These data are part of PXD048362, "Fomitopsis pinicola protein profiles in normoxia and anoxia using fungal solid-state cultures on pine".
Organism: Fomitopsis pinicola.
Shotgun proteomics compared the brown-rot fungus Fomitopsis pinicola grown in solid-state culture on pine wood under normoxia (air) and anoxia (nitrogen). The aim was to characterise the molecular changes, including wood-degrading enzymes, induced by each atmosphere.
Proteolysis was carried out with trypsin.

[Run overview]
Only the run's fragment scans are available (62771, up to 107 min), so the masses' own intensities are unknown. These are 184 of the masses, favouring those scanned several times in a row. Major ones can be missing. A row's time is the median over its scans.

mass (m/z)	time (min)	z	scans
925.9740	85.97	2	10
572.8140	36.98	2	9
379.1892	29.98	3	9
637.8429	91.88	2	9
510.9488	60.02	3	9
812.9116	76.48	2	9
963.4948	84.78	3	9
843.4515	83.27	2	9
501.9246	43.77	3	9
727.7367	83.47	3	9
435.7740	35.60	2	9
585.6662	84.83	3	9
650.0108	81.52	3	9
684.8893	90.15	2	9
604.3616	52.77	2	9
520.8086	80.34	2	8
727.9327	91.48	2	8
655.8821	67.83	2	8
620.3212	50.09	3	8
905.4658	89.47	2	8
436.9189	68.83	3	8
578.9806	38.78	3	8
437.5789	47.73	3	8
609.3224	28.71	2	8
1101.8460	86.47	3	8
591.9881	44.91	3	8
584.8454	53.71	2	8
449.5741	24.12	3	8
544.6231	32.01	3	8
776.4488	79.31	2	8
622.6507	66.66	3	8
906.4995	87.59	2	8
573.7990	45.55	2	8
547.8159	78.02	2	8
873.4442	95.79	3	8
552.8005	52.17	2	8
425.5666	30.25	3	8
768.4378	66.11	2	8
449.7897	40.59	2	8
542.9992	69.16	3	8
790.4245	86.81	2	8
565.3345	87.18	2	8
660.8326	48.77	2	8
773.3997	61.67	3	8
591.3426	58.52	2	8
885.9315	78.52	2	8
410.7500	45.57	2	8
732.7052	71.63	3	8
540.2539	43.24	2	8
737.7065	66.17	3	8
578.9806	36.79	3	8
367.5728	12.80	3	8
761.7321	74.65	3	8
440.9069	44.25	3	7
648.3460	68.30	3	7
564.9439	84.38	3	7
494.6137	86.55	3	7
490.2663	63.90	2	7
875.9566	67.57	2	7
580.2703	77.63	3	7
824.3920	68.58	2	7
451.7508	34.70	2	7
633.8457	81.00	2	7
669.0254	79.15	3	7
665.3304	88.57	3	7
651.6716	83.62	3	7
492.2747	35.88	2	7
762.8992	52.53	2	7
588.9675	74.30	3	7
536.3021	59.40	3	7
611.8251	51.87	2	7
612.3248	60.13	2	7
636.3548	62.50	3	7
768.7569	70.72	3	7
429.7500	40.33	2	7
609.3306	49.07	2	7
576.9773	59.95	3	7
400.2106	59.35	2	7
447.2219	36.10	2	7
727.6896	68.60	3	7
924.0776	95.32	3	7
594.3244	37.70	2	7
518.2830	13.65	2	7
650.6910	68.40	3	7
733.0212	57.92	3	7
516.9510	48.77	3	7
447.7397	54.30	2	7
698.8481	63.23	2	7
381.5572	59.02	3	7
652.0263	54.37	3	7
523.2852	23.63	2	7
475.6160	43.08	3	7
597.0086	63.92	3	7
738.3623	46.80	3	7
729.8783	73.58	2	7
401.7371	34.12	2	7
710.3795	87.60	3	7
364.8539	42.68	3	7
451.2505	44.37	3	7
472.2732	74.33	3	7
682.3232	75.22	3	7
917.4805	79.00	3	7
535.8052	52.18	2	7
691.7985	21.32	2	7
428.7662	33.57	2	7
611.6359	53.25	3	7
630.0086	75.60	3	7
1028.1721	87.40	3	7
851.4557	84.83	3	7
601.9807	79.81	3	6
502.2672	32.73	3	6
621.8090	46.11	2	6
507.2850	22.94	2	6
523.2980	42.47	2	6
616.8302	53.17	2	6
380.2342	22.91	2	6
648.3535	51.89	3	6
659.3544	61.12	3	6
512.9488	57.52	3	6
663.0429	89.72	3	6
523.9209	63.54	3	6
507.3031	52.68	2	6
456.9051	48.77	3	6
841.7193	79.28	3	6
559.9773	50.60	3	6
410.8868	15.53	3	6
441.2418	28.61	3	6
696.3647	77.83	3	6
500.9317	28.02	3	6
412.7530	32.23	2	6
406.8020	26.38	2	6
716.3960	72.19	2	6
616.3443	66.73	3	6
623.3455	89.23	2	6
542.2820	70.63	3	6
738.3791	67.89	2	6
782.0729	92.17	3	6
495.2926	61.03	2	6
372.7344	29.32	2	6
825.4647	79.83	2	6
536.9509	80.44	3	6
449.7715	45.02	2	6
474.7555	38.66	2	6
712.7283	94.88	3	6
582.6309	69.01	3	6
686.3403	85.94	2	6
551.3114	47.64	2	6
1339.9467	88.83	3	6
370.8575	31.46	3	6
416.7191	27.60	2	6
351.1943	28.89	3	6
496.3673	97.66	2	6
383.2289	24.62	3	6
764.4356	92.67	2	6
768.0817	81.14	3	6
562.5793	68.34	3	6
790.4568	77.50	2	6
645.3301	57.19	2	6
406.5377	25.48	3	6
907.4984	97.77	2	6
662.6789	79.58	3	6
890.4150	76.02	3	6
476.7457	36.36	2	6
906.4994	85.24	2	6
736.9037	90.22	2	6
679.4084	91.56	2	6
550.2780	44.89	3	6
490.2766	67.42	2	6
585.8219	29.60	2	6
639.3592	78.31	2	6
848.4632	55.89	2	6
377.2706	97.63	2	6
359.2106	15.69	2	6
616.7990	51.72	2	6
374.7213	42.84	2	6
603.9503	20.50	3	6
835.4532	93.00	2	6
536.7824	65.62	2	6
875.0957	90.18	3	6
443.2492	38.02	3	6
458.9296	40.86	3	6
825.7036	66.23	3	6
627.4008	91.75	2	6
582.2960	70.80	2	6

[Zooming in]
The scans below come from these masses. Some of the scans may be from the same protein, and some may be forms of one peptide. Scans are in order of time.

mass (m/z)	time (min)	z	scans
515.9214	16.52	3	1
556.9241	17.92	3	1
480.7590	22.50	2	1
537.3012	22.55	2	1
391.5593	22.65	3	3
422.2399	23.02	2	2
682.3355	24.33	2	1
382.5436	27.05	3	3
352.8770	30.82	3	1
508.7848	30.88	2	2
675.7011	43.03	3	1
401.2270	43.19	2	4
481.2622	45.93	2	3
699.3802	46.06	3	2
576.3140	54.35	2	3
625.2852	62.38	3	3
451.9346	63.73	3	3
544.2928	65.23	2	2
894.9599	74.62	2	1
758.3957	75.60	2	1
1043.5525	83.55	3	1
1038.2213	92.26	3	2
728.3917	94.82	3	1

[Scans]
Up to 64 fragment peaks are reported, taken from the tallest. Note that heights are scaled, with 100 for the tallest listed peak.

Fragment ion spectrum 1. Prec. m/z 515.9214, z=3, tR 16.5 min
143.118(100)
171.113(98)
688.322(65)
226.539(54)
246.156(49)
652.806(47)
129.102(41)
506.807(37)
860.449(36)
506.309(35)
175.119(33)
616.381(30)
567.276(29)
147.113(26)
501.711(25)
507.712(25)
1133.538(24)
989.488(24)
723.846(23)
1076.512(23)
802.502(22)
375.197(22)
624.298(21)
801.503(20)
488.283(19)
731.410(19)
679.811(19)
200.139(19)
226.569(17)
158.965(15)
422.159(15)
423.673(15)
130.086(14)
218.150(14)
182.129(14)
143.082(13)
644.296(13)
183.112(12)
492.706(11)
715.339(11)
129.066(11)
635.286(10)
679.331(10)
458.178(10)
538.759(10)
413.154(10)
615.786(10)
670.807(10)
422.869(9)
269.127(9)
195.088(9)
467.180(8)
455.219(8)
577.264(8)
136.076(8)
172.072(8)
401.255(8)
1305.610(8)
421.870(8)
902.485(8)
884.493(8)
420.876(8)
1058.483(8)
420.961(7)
Peak annotations: y1+ at 175.119, y2+ at 246.156, y3+ at 375.197, y4+ at 488.283, y5+ at 616.381, y6+ at 731.410, y7+ at 860.449, y8+ at 989.488, y9+ at 1076.512, y9++ at 538.759, y10+ at 1133.538, y10++ at 567.276, y11++ at 624.298, y12++ at 652.806, y13++ at 688.322, y14++ at 723.846, b2+ at 171.113, b11+ at 1058.483, y11-NH3++ at 615.786, y12-NH3++ at 644.296, y13-H2O++ at 679.331, y13-NH3++ at 679.811, y14-NH3++ at 715.339, a2+ at 143.118, AG internal at 129.066, AA internal at 143.082, GN internal at 172.072
Ranking:
  VAAGNGSEEDKLEAR 0.99

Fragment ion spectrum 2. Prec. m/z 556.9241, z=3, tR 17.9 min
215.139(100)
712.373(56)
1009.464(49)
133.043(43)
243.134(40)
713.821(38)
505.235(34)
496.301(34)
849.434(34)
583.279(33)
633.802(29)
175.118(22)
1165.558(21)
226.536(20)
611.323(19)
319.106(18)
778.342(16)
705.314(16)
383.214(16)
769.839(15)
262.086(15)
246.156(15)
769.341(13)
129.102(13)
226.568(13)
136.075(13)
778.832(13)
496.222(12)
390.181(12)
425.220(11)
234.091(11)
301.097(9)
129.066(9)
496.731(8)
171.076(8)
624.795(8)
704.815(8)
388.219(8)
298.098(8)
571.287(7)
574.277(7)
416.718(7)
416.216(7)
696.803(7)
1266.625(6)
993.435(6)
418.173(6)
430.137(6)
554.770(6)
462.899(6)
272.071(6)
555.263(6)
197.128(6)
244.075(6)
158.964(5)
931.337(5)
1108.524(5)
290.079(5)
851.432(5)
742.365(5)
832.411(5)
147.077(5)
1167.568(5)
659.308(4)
Peak annotations: y1+ at 175.118, y2+ at 246.156, y3+ at 383.214, y4+ at 496.301, y5+ at 611.323, y6+ at 712.373, y7+ at 849.434, y7++ at 425.220, y8+ at 1009.464, y8++ at 505.235, y9+ at 1108.524, y9++ at 554.770, y10+ at 1165.558, y10++ at 583.279, y11++ at 633.802, y12++ at 713.821, y13++ at 778.342, b2+ at 243.134, y7-NH3+ at 832.411, y7-H2O++ at 416.216, y10-H2O++ at 574.277, y11-H2O++ at 624.795, y12-H2O++ at 704.815, y12-NH3++ at 705.314, y13-H2O++ at 769.341, a2+ at 215.139, C(cam)T-CO internal at 234.091, C(cam)T-H2O internal at 244.075, C(cam)T internal at 262.086, EC(cam)-H2O internal at 272.071, EC(cam) internal at 290.079, C(cam)H internal at 298.098, C(cam)TG-H2O internal at 301.097, C(cam)TG internal at 319.106, C(cam)TGV internal at 418.173, imm. C(cam) at 133.043, y7-H2O++ isotope at 416.718, y13-H2O++ isotope at 769.839
Ranking:
  LEC(cam)TGVC(cam)HTDLHAR 0.99

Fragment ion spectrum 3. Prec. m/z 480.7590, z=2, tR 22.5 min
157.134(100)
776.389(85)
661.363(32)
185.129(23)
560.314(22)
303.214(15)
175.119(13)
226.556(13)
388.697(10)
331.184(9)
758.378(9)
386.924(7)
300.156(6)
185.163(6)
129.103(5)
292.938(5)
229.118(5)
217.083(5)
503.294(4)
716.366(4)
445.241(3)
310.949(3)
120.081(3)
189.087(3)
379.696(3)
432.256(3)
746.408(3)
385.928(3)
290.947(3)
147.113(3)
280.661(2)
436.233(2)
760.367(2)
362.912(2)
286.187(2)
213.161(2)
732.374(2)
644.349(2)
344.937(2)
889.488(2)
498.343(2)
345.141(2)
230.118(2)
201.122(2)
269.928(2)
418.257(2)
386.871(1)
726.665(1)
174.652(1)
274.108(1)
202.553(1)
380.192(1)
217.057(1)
Peak annotations: y1+ at 175.119, y2+ at 303.214, y3+ at 432.256, y4+ at 503.294, y5+ at 560.314, y5++ at 280.661, y6+ at 661.363, y6++ at 331.184, y7+ at 776.389, y7++ at 388.697, y8++ at 445.241, b2+ at 185.129, b3+ at 300.156, y2-NH3+ at 286.187, y7-H2O+ at 758.378, y7-H2O++ at 379.696, y8-H2O++ at 436.233, a2+ at 157.134, DT-CO internal at 189.087, ID-CO internal at 201.122, DT internal at 217.083, ID internal at 229.118, DTGA internal at 345.141
Ranking:
  AIDTGAEKR 0.99

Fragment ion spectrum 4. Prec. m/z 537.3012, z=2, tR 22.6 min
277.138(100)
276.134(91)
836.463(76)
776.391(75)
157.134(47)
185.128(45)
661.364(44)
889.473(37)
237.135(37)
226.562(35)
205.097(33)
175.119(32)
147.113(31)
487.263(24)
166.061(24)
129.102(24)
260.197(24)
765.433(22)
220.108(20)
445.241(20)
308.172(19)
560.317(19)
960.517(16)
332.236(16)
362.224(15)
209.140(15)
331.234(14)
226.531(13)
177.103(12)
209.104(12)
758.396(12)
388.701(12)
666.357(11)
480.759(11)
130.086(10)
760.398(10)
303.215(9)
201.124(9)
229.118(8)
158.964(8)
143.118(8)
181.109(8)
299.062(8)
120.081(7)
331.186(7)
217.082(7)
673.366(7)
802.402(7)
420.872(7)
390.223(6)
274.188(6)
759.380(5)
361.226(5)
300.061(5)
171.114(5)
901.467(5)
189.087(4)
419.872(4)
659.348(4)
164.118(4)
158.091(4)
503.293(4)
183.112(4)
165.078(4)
Against scan 3, this peptide measures about 113.08 Da heavier. Shared peaks include that scan's y2+, y4+, y5+, y6+, y6++, y7+, y7++ and y8++.
Peak annotations: y1+ at 175.119, y2+ at 303.215, y4+ at 503.293, y5+ at 560.317, y6+ at 661.364, y6++ at 331.186, y7+ at 776.391, y7++ at 388.701, y8+ at 889.473, y8++ at 445.241, y9+ at 960.517, y9++ at 480.759, b2+ at 185.128, y1-NH3+ at 158.091, a2+ at 157.134
Ranking:
  LAIDTGAEKR 0.99

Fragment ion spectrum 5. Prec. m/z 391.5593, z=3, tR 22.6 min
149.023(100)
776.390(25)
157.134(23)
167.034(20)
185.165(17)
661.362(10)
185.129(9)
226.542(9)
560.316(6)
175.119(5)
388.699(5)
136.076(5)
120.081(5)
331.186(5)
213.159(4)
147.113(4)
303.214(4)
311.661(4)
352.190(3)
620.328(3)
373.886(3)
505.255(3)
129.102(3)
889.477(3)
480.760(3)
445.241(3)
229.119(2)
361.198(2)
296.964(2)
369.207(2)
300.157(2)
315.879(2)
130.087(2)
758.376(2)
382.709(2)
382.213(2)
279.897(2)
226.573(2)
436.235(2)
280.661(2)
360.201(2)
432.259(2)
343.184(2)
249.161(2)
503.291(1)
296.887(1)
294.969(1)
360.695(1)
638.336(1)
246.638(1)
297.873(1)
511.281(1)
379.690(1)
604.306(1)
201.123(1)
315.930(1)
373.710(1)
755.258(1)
Against scan 4, the neutral mass is about 99.07 Da heavier. Recurring here: that scan's y5+, y6+, y6++, y7+, y7++, y8+, y8++ and y9++.
Peak annotations: y1+ at 175.119, y2+ at 303.214, y3+ at 432.259, y4+ at 503.291, y5+ at 560.316, y5++ at 280.661, y6+ at 661.362, y6++ at 331.186, y7+ at 776.390, y7++ at 388.699, y8+ at 889.477, y8++ at 445.241, y9++ at 480.760, b2+ at 213.159, y7-H2O+ at 758.376, y7-H2O++ at 379.690, y8-H2O++ at 436.235, a2+ at 185.165, AID internal at 300.157
Ranking:
  VLAIDTGAEKR 0.99

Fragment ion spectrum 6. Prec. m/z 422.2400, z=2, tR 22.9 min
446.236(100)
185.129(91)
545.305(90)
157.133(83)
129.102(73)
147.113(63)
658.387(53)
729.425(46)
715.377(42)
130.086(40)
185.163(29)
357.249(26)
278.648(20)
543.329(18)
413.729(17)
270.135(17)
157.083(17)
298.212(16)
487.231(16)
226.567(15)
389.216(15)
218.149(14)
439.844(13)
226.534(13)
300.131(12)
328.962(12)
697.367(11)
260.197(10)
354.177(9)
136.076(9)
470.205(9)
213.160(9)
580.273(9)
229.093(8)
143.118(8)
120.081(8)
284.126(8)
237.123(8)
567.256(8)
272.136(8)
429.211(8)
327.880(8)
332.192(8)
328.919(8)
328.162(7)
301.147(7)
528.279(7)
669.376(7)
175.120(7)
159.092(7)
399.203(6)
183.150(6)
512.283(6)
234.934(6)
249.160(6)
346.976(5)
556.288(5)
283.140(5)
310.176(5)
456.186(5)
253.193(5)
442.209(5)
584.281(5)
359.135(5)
Peak annotations: y1+ at 147.113, y2+ at 260.197, y3+ at 357.249, y4+ at 543.329, y6+ at 715.377, b3+ at 301.147, b4+ at 487.231, b5+ at 584.281, b6+ at 697.367, y1-H2O+ at 129.102, y1-NH3+ at 130.086, b3-H2O+ at 283.140, b3-NH3+ at 284.126, b4-NH3+ at 470.205, b5-NH3+ at 567.256, a5+ at 556.288, a6+ at 669.376, prec-NH3++ at 413.729, GDW internal at 359.135, GDWP internal at 456.186, imm. W at 159.092
Ranking:
  KGDWPLK 0.99

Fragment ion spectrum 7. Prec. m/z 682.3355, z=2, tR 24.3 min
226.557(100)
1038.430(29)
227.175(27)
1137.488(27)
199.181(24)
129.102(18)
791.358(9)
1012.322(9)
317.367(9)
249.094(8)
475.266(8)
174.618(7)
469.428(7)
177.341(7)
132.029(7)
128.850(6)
Peak annotations: y4+ at 475.266, y7+ at 791.358, y9+ at 1038.430, y10+ at 1137.488, b2+ at 227.175, a2+ at 199.181
Ranking:
  LLVSC(cam)SNDQTAR 0.90

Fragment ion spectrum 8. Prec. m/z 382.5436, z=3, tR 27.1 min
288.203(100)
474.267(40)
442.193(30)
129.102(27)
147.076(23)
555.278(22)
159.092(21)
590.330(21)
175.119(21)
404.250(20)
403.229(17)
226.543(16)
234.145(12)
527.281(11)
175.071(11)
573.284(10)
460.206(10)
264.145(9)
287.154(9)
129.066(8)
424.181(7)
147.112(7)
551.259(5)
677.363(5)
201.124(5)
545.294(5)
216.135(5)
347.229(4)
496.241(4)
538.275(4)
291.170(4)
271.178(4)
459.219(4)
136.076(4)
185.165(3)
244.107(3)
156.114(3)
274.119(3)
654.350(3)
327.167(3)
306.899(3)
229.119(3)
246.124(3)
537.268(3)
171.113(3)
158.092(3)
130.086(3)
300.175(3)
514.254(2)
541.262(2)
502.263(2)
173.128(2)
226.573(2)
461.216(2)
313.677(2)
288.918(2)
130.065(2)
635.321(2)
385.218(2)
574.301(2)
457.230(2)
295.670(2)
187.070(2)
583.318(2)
Peak annotations: y1+ at 175.119, y2+ at 288.203, y3+ at 403.229, y4+ at 474.267, b4+ at 460.206, b5+ at 573.284, y1-NH3+ at 158.092, y2-NH3+ at 271.178, y3-H2O+ at 385.218, b3-H2O+ at 327.167, b4-H2O+ at 442.193, b5-H2O+ at 555.278, b6-H2O+ at 654.350, a5+ at 545.294, VA internal at 171.113, AD internal at 187.070, DI-CO internal at 201.124, SK internal at 216.135, DI internal at 229.119
Ranking:
  ESKDIVADIR 0.99

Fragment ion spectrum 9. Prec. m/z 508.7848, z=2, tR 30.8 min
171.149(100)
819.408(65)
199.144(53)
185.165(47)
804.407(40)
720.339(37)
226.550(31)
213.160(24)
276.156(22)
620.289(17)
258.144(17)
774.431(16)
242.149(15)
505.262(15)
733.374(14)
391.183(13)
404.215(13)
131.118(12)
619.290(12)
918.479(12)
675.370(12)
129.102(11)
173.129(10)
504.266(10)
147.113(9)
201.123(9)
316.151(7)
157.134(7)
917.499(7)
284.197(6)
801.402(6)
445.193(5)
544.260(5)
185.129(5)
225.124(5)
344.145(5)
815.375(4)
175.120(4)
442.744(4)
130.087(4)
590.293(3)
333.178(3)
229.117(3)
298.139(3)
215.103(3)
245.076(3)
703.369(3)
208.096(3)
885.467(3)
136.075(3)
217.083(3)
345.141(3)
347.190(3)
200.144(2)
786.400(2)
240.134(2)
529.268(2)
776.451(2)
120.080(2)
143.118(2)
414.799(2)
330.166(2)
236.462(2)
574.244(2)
Against scan 5, the neutral mass is about 156.10 Da lighter. Recurring here: that scan's b2+. Moved by the same mass: scan 5's y2+ to 147.113 (y1+ here), y3+ to 276.156 (y2+ here), y4+ to 347.190 (y3+ here), y5+ to 404.215 (y4+ here), y6+ to 505.262 (y5+ here).
Peak annotations: y1+ at 147.113, y2+ at 276.156, y3+ at 347.190, y4+ at 404.215, y5+ at 505.262, y6+ at 620.289, y7+ at 733.374, y8+ at 804.407, y9+ at 917.499, b2+ at 213.160, b3+ at 284.197, y1-H2O+ at 129.102, y1-NH3+ at 130.087, y2-H2O+ at 258.144, y3-NH3+ at 330.166, y8-H2O+ at 786.400, a2+ at 185.165, DTGA internal at 345.141
Ranking:
  VLAIDTGAEK 0.99
Probable second peptide in the scan: VVVTDLDEK [z=2] - b2+ at 199.144, y3+ at 391.183, y4+ at 504.266, y5+ at 619.290, y6+ at 720.339, y7+ at 819.408, y8+ at 918.479

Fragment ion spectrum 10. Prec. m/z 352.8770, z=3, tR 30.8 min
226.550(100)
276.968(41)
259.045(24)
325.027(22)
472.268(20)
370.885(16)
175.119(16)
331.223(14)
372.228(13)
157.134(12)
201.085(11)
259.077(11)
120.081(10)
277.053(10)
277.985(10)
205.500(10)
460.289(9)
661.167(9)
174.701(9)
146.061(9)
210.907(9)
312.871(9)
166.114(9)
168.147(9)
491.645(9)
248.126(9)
Peak annotations: y1+ at 175.119, y2+ at 331.223, y2++ at 166.114, y6++ at 372.228, y8++ at 472.268, a2+ at 157.134
Ranking:
  LAEALLDRR 0.80

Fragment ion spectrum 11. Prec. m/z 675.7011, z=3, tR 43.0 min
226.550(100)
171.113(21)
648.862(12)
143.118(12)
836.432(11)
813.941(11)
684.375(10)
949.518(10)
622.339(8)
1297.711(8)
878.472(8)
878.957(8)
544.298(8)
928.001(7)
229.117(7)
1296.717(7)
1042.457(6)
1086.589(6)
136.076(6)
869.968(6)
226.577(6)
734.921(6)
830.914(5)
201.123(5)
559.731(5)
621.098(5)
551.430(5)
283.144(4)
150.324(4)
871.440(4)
Peak annotations: y5+ at 622.339, y7+ at 836.432, y8+ at 949.518, y9+ at 1086.589, y11+ at 1296.717, y11++ at 648.862, y12++ at 684.375, y15++ at 813.941, y16++ at 878.472, y17++ at 928.001, b2+ at 171.113, a2+ at 143.118, y11+ isotope at 1297.711
Ranking:
  AVVESATAPLHIVDNHPVR 0.99

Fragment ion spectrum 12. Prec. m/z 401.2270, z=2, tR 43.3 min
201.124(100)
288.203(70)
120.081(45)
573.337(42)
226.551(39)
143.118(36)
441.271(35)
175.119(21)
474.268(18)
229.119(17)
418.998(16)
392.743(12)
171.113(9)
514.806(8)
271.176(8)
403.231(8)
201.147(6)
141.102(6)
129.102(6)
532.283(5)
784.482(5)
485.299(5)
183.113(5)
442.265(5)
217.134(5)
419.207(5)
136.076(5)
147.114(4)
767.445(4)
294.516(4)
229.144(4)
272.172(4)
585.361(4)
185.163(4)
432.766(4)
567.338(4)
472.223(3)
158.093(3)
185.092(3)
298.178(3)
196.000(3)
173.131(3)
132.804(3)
Relative to scan 8, this peptide measures about 344.17 Da lighter. Shared peaks include that scan's y1+, y2+, y3+ and y4+. Moved by the same mass: that scan's b5+ to 229.119 (b2+ here).
Peak annotations: y1+ at 175.119, y2+ at 288.203, y3+ at 403.231, y4+ at 474.268, y5+ at 573.337, b2+ at 229.119, y1-NH3+ at 158.093, y2-NH3+ at 271.176, a2+ at 201.124, VA-CO internal at 143.118, VA internal at 171.113
Ranking:
  DIVADIR 0.85

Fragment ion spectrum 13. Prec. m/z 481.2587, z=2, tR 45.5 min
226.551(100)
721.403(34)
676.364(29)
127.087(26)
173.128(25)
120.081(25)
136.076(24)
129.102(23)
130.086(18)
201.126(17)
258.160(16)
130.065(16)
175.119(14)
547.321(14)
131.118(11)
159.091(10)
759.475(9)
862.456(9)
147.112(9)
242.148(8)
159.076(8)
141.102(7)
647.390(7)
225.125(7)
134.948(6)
Peak annotations: y1+ at 175.119, y5+ at 547.321, y6+ at 676.364, y7+ at 862.456, a2+ at 258.160, imm. W at 159.091
Ranking:
  VWELTTGR 0.90

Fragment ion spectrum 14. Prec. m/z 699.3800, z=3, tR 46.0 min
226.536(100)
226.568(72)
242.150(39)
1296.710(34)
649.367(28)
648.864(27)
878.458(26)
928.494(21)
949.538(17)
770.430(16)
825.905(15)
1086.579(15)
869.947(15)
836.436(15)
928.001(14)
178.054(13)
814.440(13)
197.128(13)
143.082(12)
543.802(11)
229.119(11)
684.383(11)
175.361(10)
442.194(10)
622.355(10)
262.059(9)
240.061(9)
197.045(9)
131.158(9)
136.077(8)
Relative to scan 11, the neutral mass is about 71.04 Da heavier. Shared peaks include that scan's y7+, y8+, y9+, y11+, y11++, y12++, y16++ and y17++. Moved by the same mass: scan 11's b2+ to 242.150 (b3+ here).
Peak annotations: y7+ at 836.436, y8+ at 949.538, y9+ at 1086.579, y9++ at 543.802, y11+ at 1296.710, y11++ at 648.864, y12++ at 684.383, y14++ at 770.430, y16++ at 878.458, y17++ at 928.001, b2+ at 143.082, b3+ at 242.150, y16-NH3++ at 869.947, PV internal at 197.128, VE internal at 229.119, y11++ isotope at 649.367
Ranking:
  AAVVESATAPLHIVDNHPVR 0.90

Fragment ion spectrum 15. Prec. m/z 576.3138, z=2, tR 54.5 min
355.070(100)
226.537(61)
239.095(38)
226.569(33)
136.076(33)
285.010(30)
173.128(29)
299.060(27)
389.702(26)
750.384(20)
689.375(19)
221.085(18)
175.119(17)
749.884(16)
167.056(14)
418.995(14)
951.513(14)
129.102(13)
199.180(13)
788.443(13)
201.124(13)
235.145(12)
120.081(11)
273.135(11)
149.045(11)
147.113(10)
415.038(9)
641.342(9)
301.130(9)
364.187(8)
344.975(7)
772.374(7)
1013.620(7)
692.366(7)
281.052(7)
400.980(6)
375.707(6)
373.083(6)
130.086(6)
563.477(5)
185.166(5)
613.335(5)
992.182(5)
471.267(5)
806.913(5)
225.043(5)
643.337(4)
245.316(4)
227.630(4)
Peak annotations: -
Ranking: no peptide assigned

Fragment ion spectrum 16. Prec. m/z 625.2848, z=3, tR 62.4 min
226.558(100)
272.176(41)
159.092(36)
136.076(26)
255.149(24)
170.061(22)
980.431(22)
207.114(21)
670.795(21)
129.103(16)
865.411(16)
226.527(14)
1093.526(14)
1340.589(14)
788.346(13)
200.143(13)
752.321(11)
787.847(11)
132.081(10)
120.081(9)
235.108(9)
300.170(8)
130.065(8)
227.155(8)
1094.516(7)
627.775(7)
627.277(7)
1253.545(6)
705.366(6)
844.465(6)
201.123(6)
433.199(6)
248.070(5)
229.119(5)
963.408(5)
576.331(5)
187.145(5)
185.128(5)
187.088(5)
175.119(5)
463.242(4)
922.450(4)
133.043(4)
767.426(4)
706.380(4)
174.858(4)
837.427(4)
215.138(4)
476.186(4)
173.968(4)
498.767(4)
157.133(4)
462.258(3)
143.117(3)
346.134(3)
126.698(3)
Peak annotations: y3+ at 463.242, y4+ at 576.331, y5+ at 705.366, y6+ at 865.411, y6++ at 433.199, y7+ at 980.431, y8+ at 1093.526, y9+ at 1253.545, y9++ at 627.277, y10+ at 1340.589, y10++ at 670.795, y11++ at 752.321, y12++ at 787.847, b2+ at 300.170, y1-H2O+ at 129.103, y7-NH3+ at 963.408, a2+ at 272.176, LA-CO internal at 157.133, LA internal at 185.128, LD-CO internal at 201.123, AY-CO internal at 207.114, LD internal at 229.119, AY internal at 235.108, SC(cam) internal at 248.070, imm. C(cam) at 133.043, imm. Y at 136.076, imm. W at 159.092, y9++ isotope at 627.775, y12++ isotope at 788.346
Ranking:
  WLAYSC(cam)LDC(cam)ELC(cam)RK 0.99

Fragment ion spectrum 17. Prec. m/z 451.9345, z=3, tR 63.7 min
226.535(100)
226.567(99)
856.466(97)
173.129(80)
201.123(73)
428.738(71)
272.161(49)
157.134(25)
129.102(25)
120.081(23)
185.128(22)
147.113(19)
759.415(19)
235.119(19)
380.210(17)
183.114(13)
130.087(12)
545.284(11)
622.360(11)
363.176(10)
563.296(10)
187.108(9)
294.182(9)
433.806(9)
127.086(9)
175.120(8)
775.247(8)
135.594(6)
Peak annotations: y1+ at 147.113, y2+ at 294.182, y5+ at 622.360, y6+ at 759.415, y6++ at 380.210, y7+ at 856.466, y7++ at 428.738, b2+ at 201.123, y1-H2O+ at 129.102, y1-NH3+ at 130.087, b2-H2O+ at 183.114, a2+ at 173.129, LA-CO internal at 157.134, LA internal at 185.128, PH internal at 235.119, SLA internal at 272.161, PHQ internal at 363.176, PHQSI internal at 563.296, imm. F at 120.081
Ranking:
  LSLALPHQSIFK 0.99

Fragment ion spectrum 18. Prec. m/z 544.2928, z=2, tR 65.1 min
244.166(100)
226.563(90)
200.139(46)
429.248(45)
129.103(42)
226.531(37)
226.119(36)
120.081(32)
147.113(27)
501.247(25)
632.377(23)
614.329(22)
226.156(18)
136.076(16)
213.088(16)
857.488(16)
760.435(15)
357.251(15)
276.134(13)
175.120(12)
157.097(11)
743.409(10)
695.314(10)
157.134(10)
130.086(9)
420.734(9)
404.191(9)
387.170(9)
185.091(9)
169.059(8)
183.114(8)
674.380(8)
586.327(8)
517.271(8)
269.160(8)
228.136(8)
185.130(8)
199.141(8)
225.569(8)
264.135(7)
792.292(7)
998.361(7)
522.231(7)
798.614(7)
Peak annotations: y1+ at 147.113, y2+ at 244.166, y3+ at 357.251, y5+ at 632.377, y6+ at 760.435, y7+ at 857.488, y7++ at 429.248, y1-H2O+ at 129.103, y1-NH3+ at 130.086, y2-H2O+ at 226.156, y6-NH3+ at 743.409, y7-NH3++ at 420.734, b2-H2O+ at 213.088, QFQ internal at 404.191, PQFQ internal at 501.247, PQFQI internal at 614.329, imm. F at 120.081
Ranking:
  (ac)-TSPQFQIPK 0.99

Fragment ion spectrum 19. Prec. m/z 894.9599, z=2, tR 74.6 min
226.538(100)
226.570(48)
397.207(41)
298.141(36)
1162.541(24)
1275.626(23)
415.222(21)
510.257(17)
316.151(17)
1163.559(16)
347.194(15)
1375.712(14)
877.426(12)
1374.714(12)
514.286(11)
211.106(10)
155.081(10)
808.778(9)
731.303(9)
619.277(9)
Peak annotations: y11+ at 1162.541, y12+ at 1275.626, y13+ at 1374.714, b3+ at 316.151, b4+ at 415.222, b5+ at 514.286, b2-H2O+ at 211.106, b3-H2O+ at 298.141, b4-H2O+ at 397.207, y13+ isotope at 1375.712
Ranking:
  (ac)-SVSVVLGTQWGDEGKGK 0.90

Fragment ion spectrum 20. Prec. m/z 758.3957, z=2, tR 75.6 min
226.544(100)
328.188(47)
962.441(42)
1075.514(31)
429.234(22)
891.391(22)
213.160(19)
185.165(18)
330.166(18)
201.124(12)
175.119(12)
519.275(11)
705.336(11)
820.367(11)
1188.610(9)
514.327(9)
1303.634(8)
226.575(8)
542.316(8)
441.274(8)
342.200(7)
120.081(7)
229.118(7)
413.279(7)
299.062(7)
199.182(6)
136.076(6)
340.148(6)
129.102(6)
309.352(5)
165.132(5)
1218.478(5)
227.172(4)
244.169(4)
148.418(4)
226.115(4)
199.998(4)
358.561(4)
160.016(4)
Peak annotations: y1+ at 175.119, y4+ at 519.275, y6+ at 705.336, y7+ at 820.367, y8+ at 891.391, y9+ at 962.441, y10+ at 1075.514, y11+ at 1188.610, y12+ at 1303.634, b2+ at 213.160, b3+ at 328.188, b4+ at 441.274, a2+ at 185.165, a4+ at 413.279, DI-CO internal at 201.124, DI internal at 229.118
Ranking:
  LVDILAADADIC(cam)AR 0.99

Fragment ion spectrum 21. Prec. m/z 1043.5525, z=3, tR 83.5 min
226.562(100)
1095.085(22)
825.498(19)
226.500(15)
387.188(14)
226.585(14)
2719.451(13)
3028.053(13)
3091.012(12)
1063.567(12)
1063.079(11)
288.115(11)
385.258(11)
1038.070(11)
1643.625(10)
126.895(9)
Peak annotations: y3+ at 385.258, y7+ at 825.498, y21++ at 1095.085, b3+ at 288.115, b4+ at 387.188, y21-CH4SO++ at 1063.079
Ranking:
  SAEVVQVNLPAATGDM(ox)GILANHVPTIEPLR 0.60

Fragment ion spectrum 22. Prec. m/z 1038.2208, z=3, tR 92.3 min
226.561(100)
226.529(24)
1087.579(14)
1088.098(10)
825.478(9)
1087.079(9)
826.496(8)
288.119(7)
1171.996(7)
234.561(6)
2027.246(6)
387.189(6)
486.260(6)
Peak annotations: y7+ at 825.478, y21++ at 1087.079, b3+ at 288.119, b4+ at 387.189, b5+ at 486.260, y21++ isotope at 1087.579
Ranking:
  SAEVVQVNLPAATGDMGILANHVPTIEPLR 0.60

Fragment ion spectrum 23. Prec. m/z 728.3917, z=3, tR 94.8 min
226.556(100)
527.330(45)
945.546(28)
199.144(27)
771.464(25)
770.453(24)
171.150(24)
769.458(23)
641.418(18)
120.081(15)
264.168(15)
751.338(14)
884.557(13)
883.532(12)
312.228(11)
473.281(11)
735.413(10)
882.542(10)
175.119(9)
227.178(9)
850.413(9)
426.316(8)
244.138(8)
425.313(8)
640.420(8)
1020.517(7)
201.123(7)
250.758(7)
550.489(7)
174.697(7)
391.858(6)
Peak annotations: y1+ at 175.119, y7+ at 735.413, y9+ at 945.546, y9++ at 473.281, b7+ at 751.338, b8+ at 850.413, b10+ at 1020.517, imm. F at 120.081
Ranking:
  GHDNVVEVVAFAPIAAYAAIR 0.90

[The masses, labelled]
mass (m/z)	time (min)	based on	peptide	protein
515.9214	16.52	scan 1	VAAGNGSEEDKLEAR	ATP synthase subunit delta, mitochondrial (S8EMG6)
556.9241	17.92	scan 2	LEC(cam)TGVC(cam)HTDLHAR	alcohol dehydrogenase (S8FQI9)
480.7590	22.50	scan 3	AIDTGAEKR	alcohol dehydrogenase (S8FQI9)
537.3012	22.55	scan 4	LAIDTGAEKR	alcohol dehydrogenase (S8FQI9)
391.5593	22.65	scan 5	VLAIDTGAEKR	alcohol dehydrogenase (S8FQI9)
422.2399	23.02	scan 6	KGDWPLK	alcohol dehydrogenase (S8FQI9)
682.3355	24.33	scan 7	LLVSC(cam)SNDQTAR	PAC1
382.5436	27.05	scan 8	ESKDIVADIR	alcohol dehydrogenase (S8FQI9)
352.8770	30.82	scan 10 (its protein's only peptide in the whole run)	LAEALLDRR (uncertain)	Actin-crosslinking protein (A0A165PFD8), if the peptide is right (rests on one peptide)
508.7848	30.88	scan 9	VLAIDTGAEK	alcohol dehydrogenase (S8FQI9)
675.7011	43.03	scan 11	AVVESATAPLHIVDNHPVR	alcohol dehydrogenase (S8FQI9)
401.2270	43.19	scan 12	DIVADIR	alcohol dehydrogenase (S8FQI9)
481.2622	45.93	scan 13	VWELTTGR	PAC1
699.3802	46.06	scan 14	AAVVESATAPLHIVDNHPVR	alcohol dehydrogenase (S8FQI9)
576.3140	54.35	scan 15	no label	-
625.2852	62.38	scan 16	WLAYSC(cam)LDC(cam)ELC(cam)RK	alcohol dehydrogenase (S8FQI9)
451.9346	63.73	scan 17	LSLALPHQSIFK	ATP synthase subunit delta, mitochondrial (S8EMG6)
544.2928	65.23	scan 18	(ac)-TSPQFQIPK	alcohol dehydrogenase (S8FQI9)
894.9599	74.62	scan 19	(ac)-SVSVVLGTQWGDEGKGK	Adenylosuccinate synthetase (S8EWA9)
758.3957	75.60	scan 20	LVDILAADADIC(cam)AR	Adenylosuccinate synthetase (S8EWA9)
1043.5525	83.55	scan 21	SAEVVQVNLPAATGDM(ox)GILANHVPTIEPLR (uncertain)	ATP synthase subunit delta, mitochondrial (S8EMG6), if the peptide is right
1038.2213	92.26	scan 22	SAEVVQVNLPAATGDMGILANHVPTIEPLR (uncertain)	ATP synthase subunit delta, mitochondrial (S8EMG6), if the peptide is right
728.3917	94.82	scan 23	GHDNVVEVVAFAPIAAYAAIR	PAC1

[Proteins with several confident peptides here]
- Scans 1 and 17: 2 peptides of ATP synthase subunit delta, mitochondrial (FOMPIDRAFT_1021792, S8EMG6, Fomitopsis schrenkii). These scans cover residues 34-45 and 134-148 of its 164 residues. Scans 21 and 22 may belong here too.
- Scans 2, 3, 4, 5, 6, 8, 9, 11, 12, 14, 16 and 18: 12 peptides of alcohol dehydrogenase (FOMPIDRAFT_1023704, S8FQI9, Fomitopsis schrenkii). These scans cover residues 2-10, 14-33, 47-67, 104-117, 209-219 and 235-244 of its 360 residues.
- Scans 7, 13 and 23: 3 peptides of Nuclear distribution protein PAC1 (PAC1, S8G1B5, Fomitopsis schrenkii). These scans cover residues 249-260, 275-295 and 366-373 of its 433 residues.
- Scans 19 and 20: 2 peptides of Adenylosuccinate synthetase (FOMPIDRAFT_162664, S8EWA9, Fomitopsis schrenkii). These scans cover residues 2-32 of its 429 residues.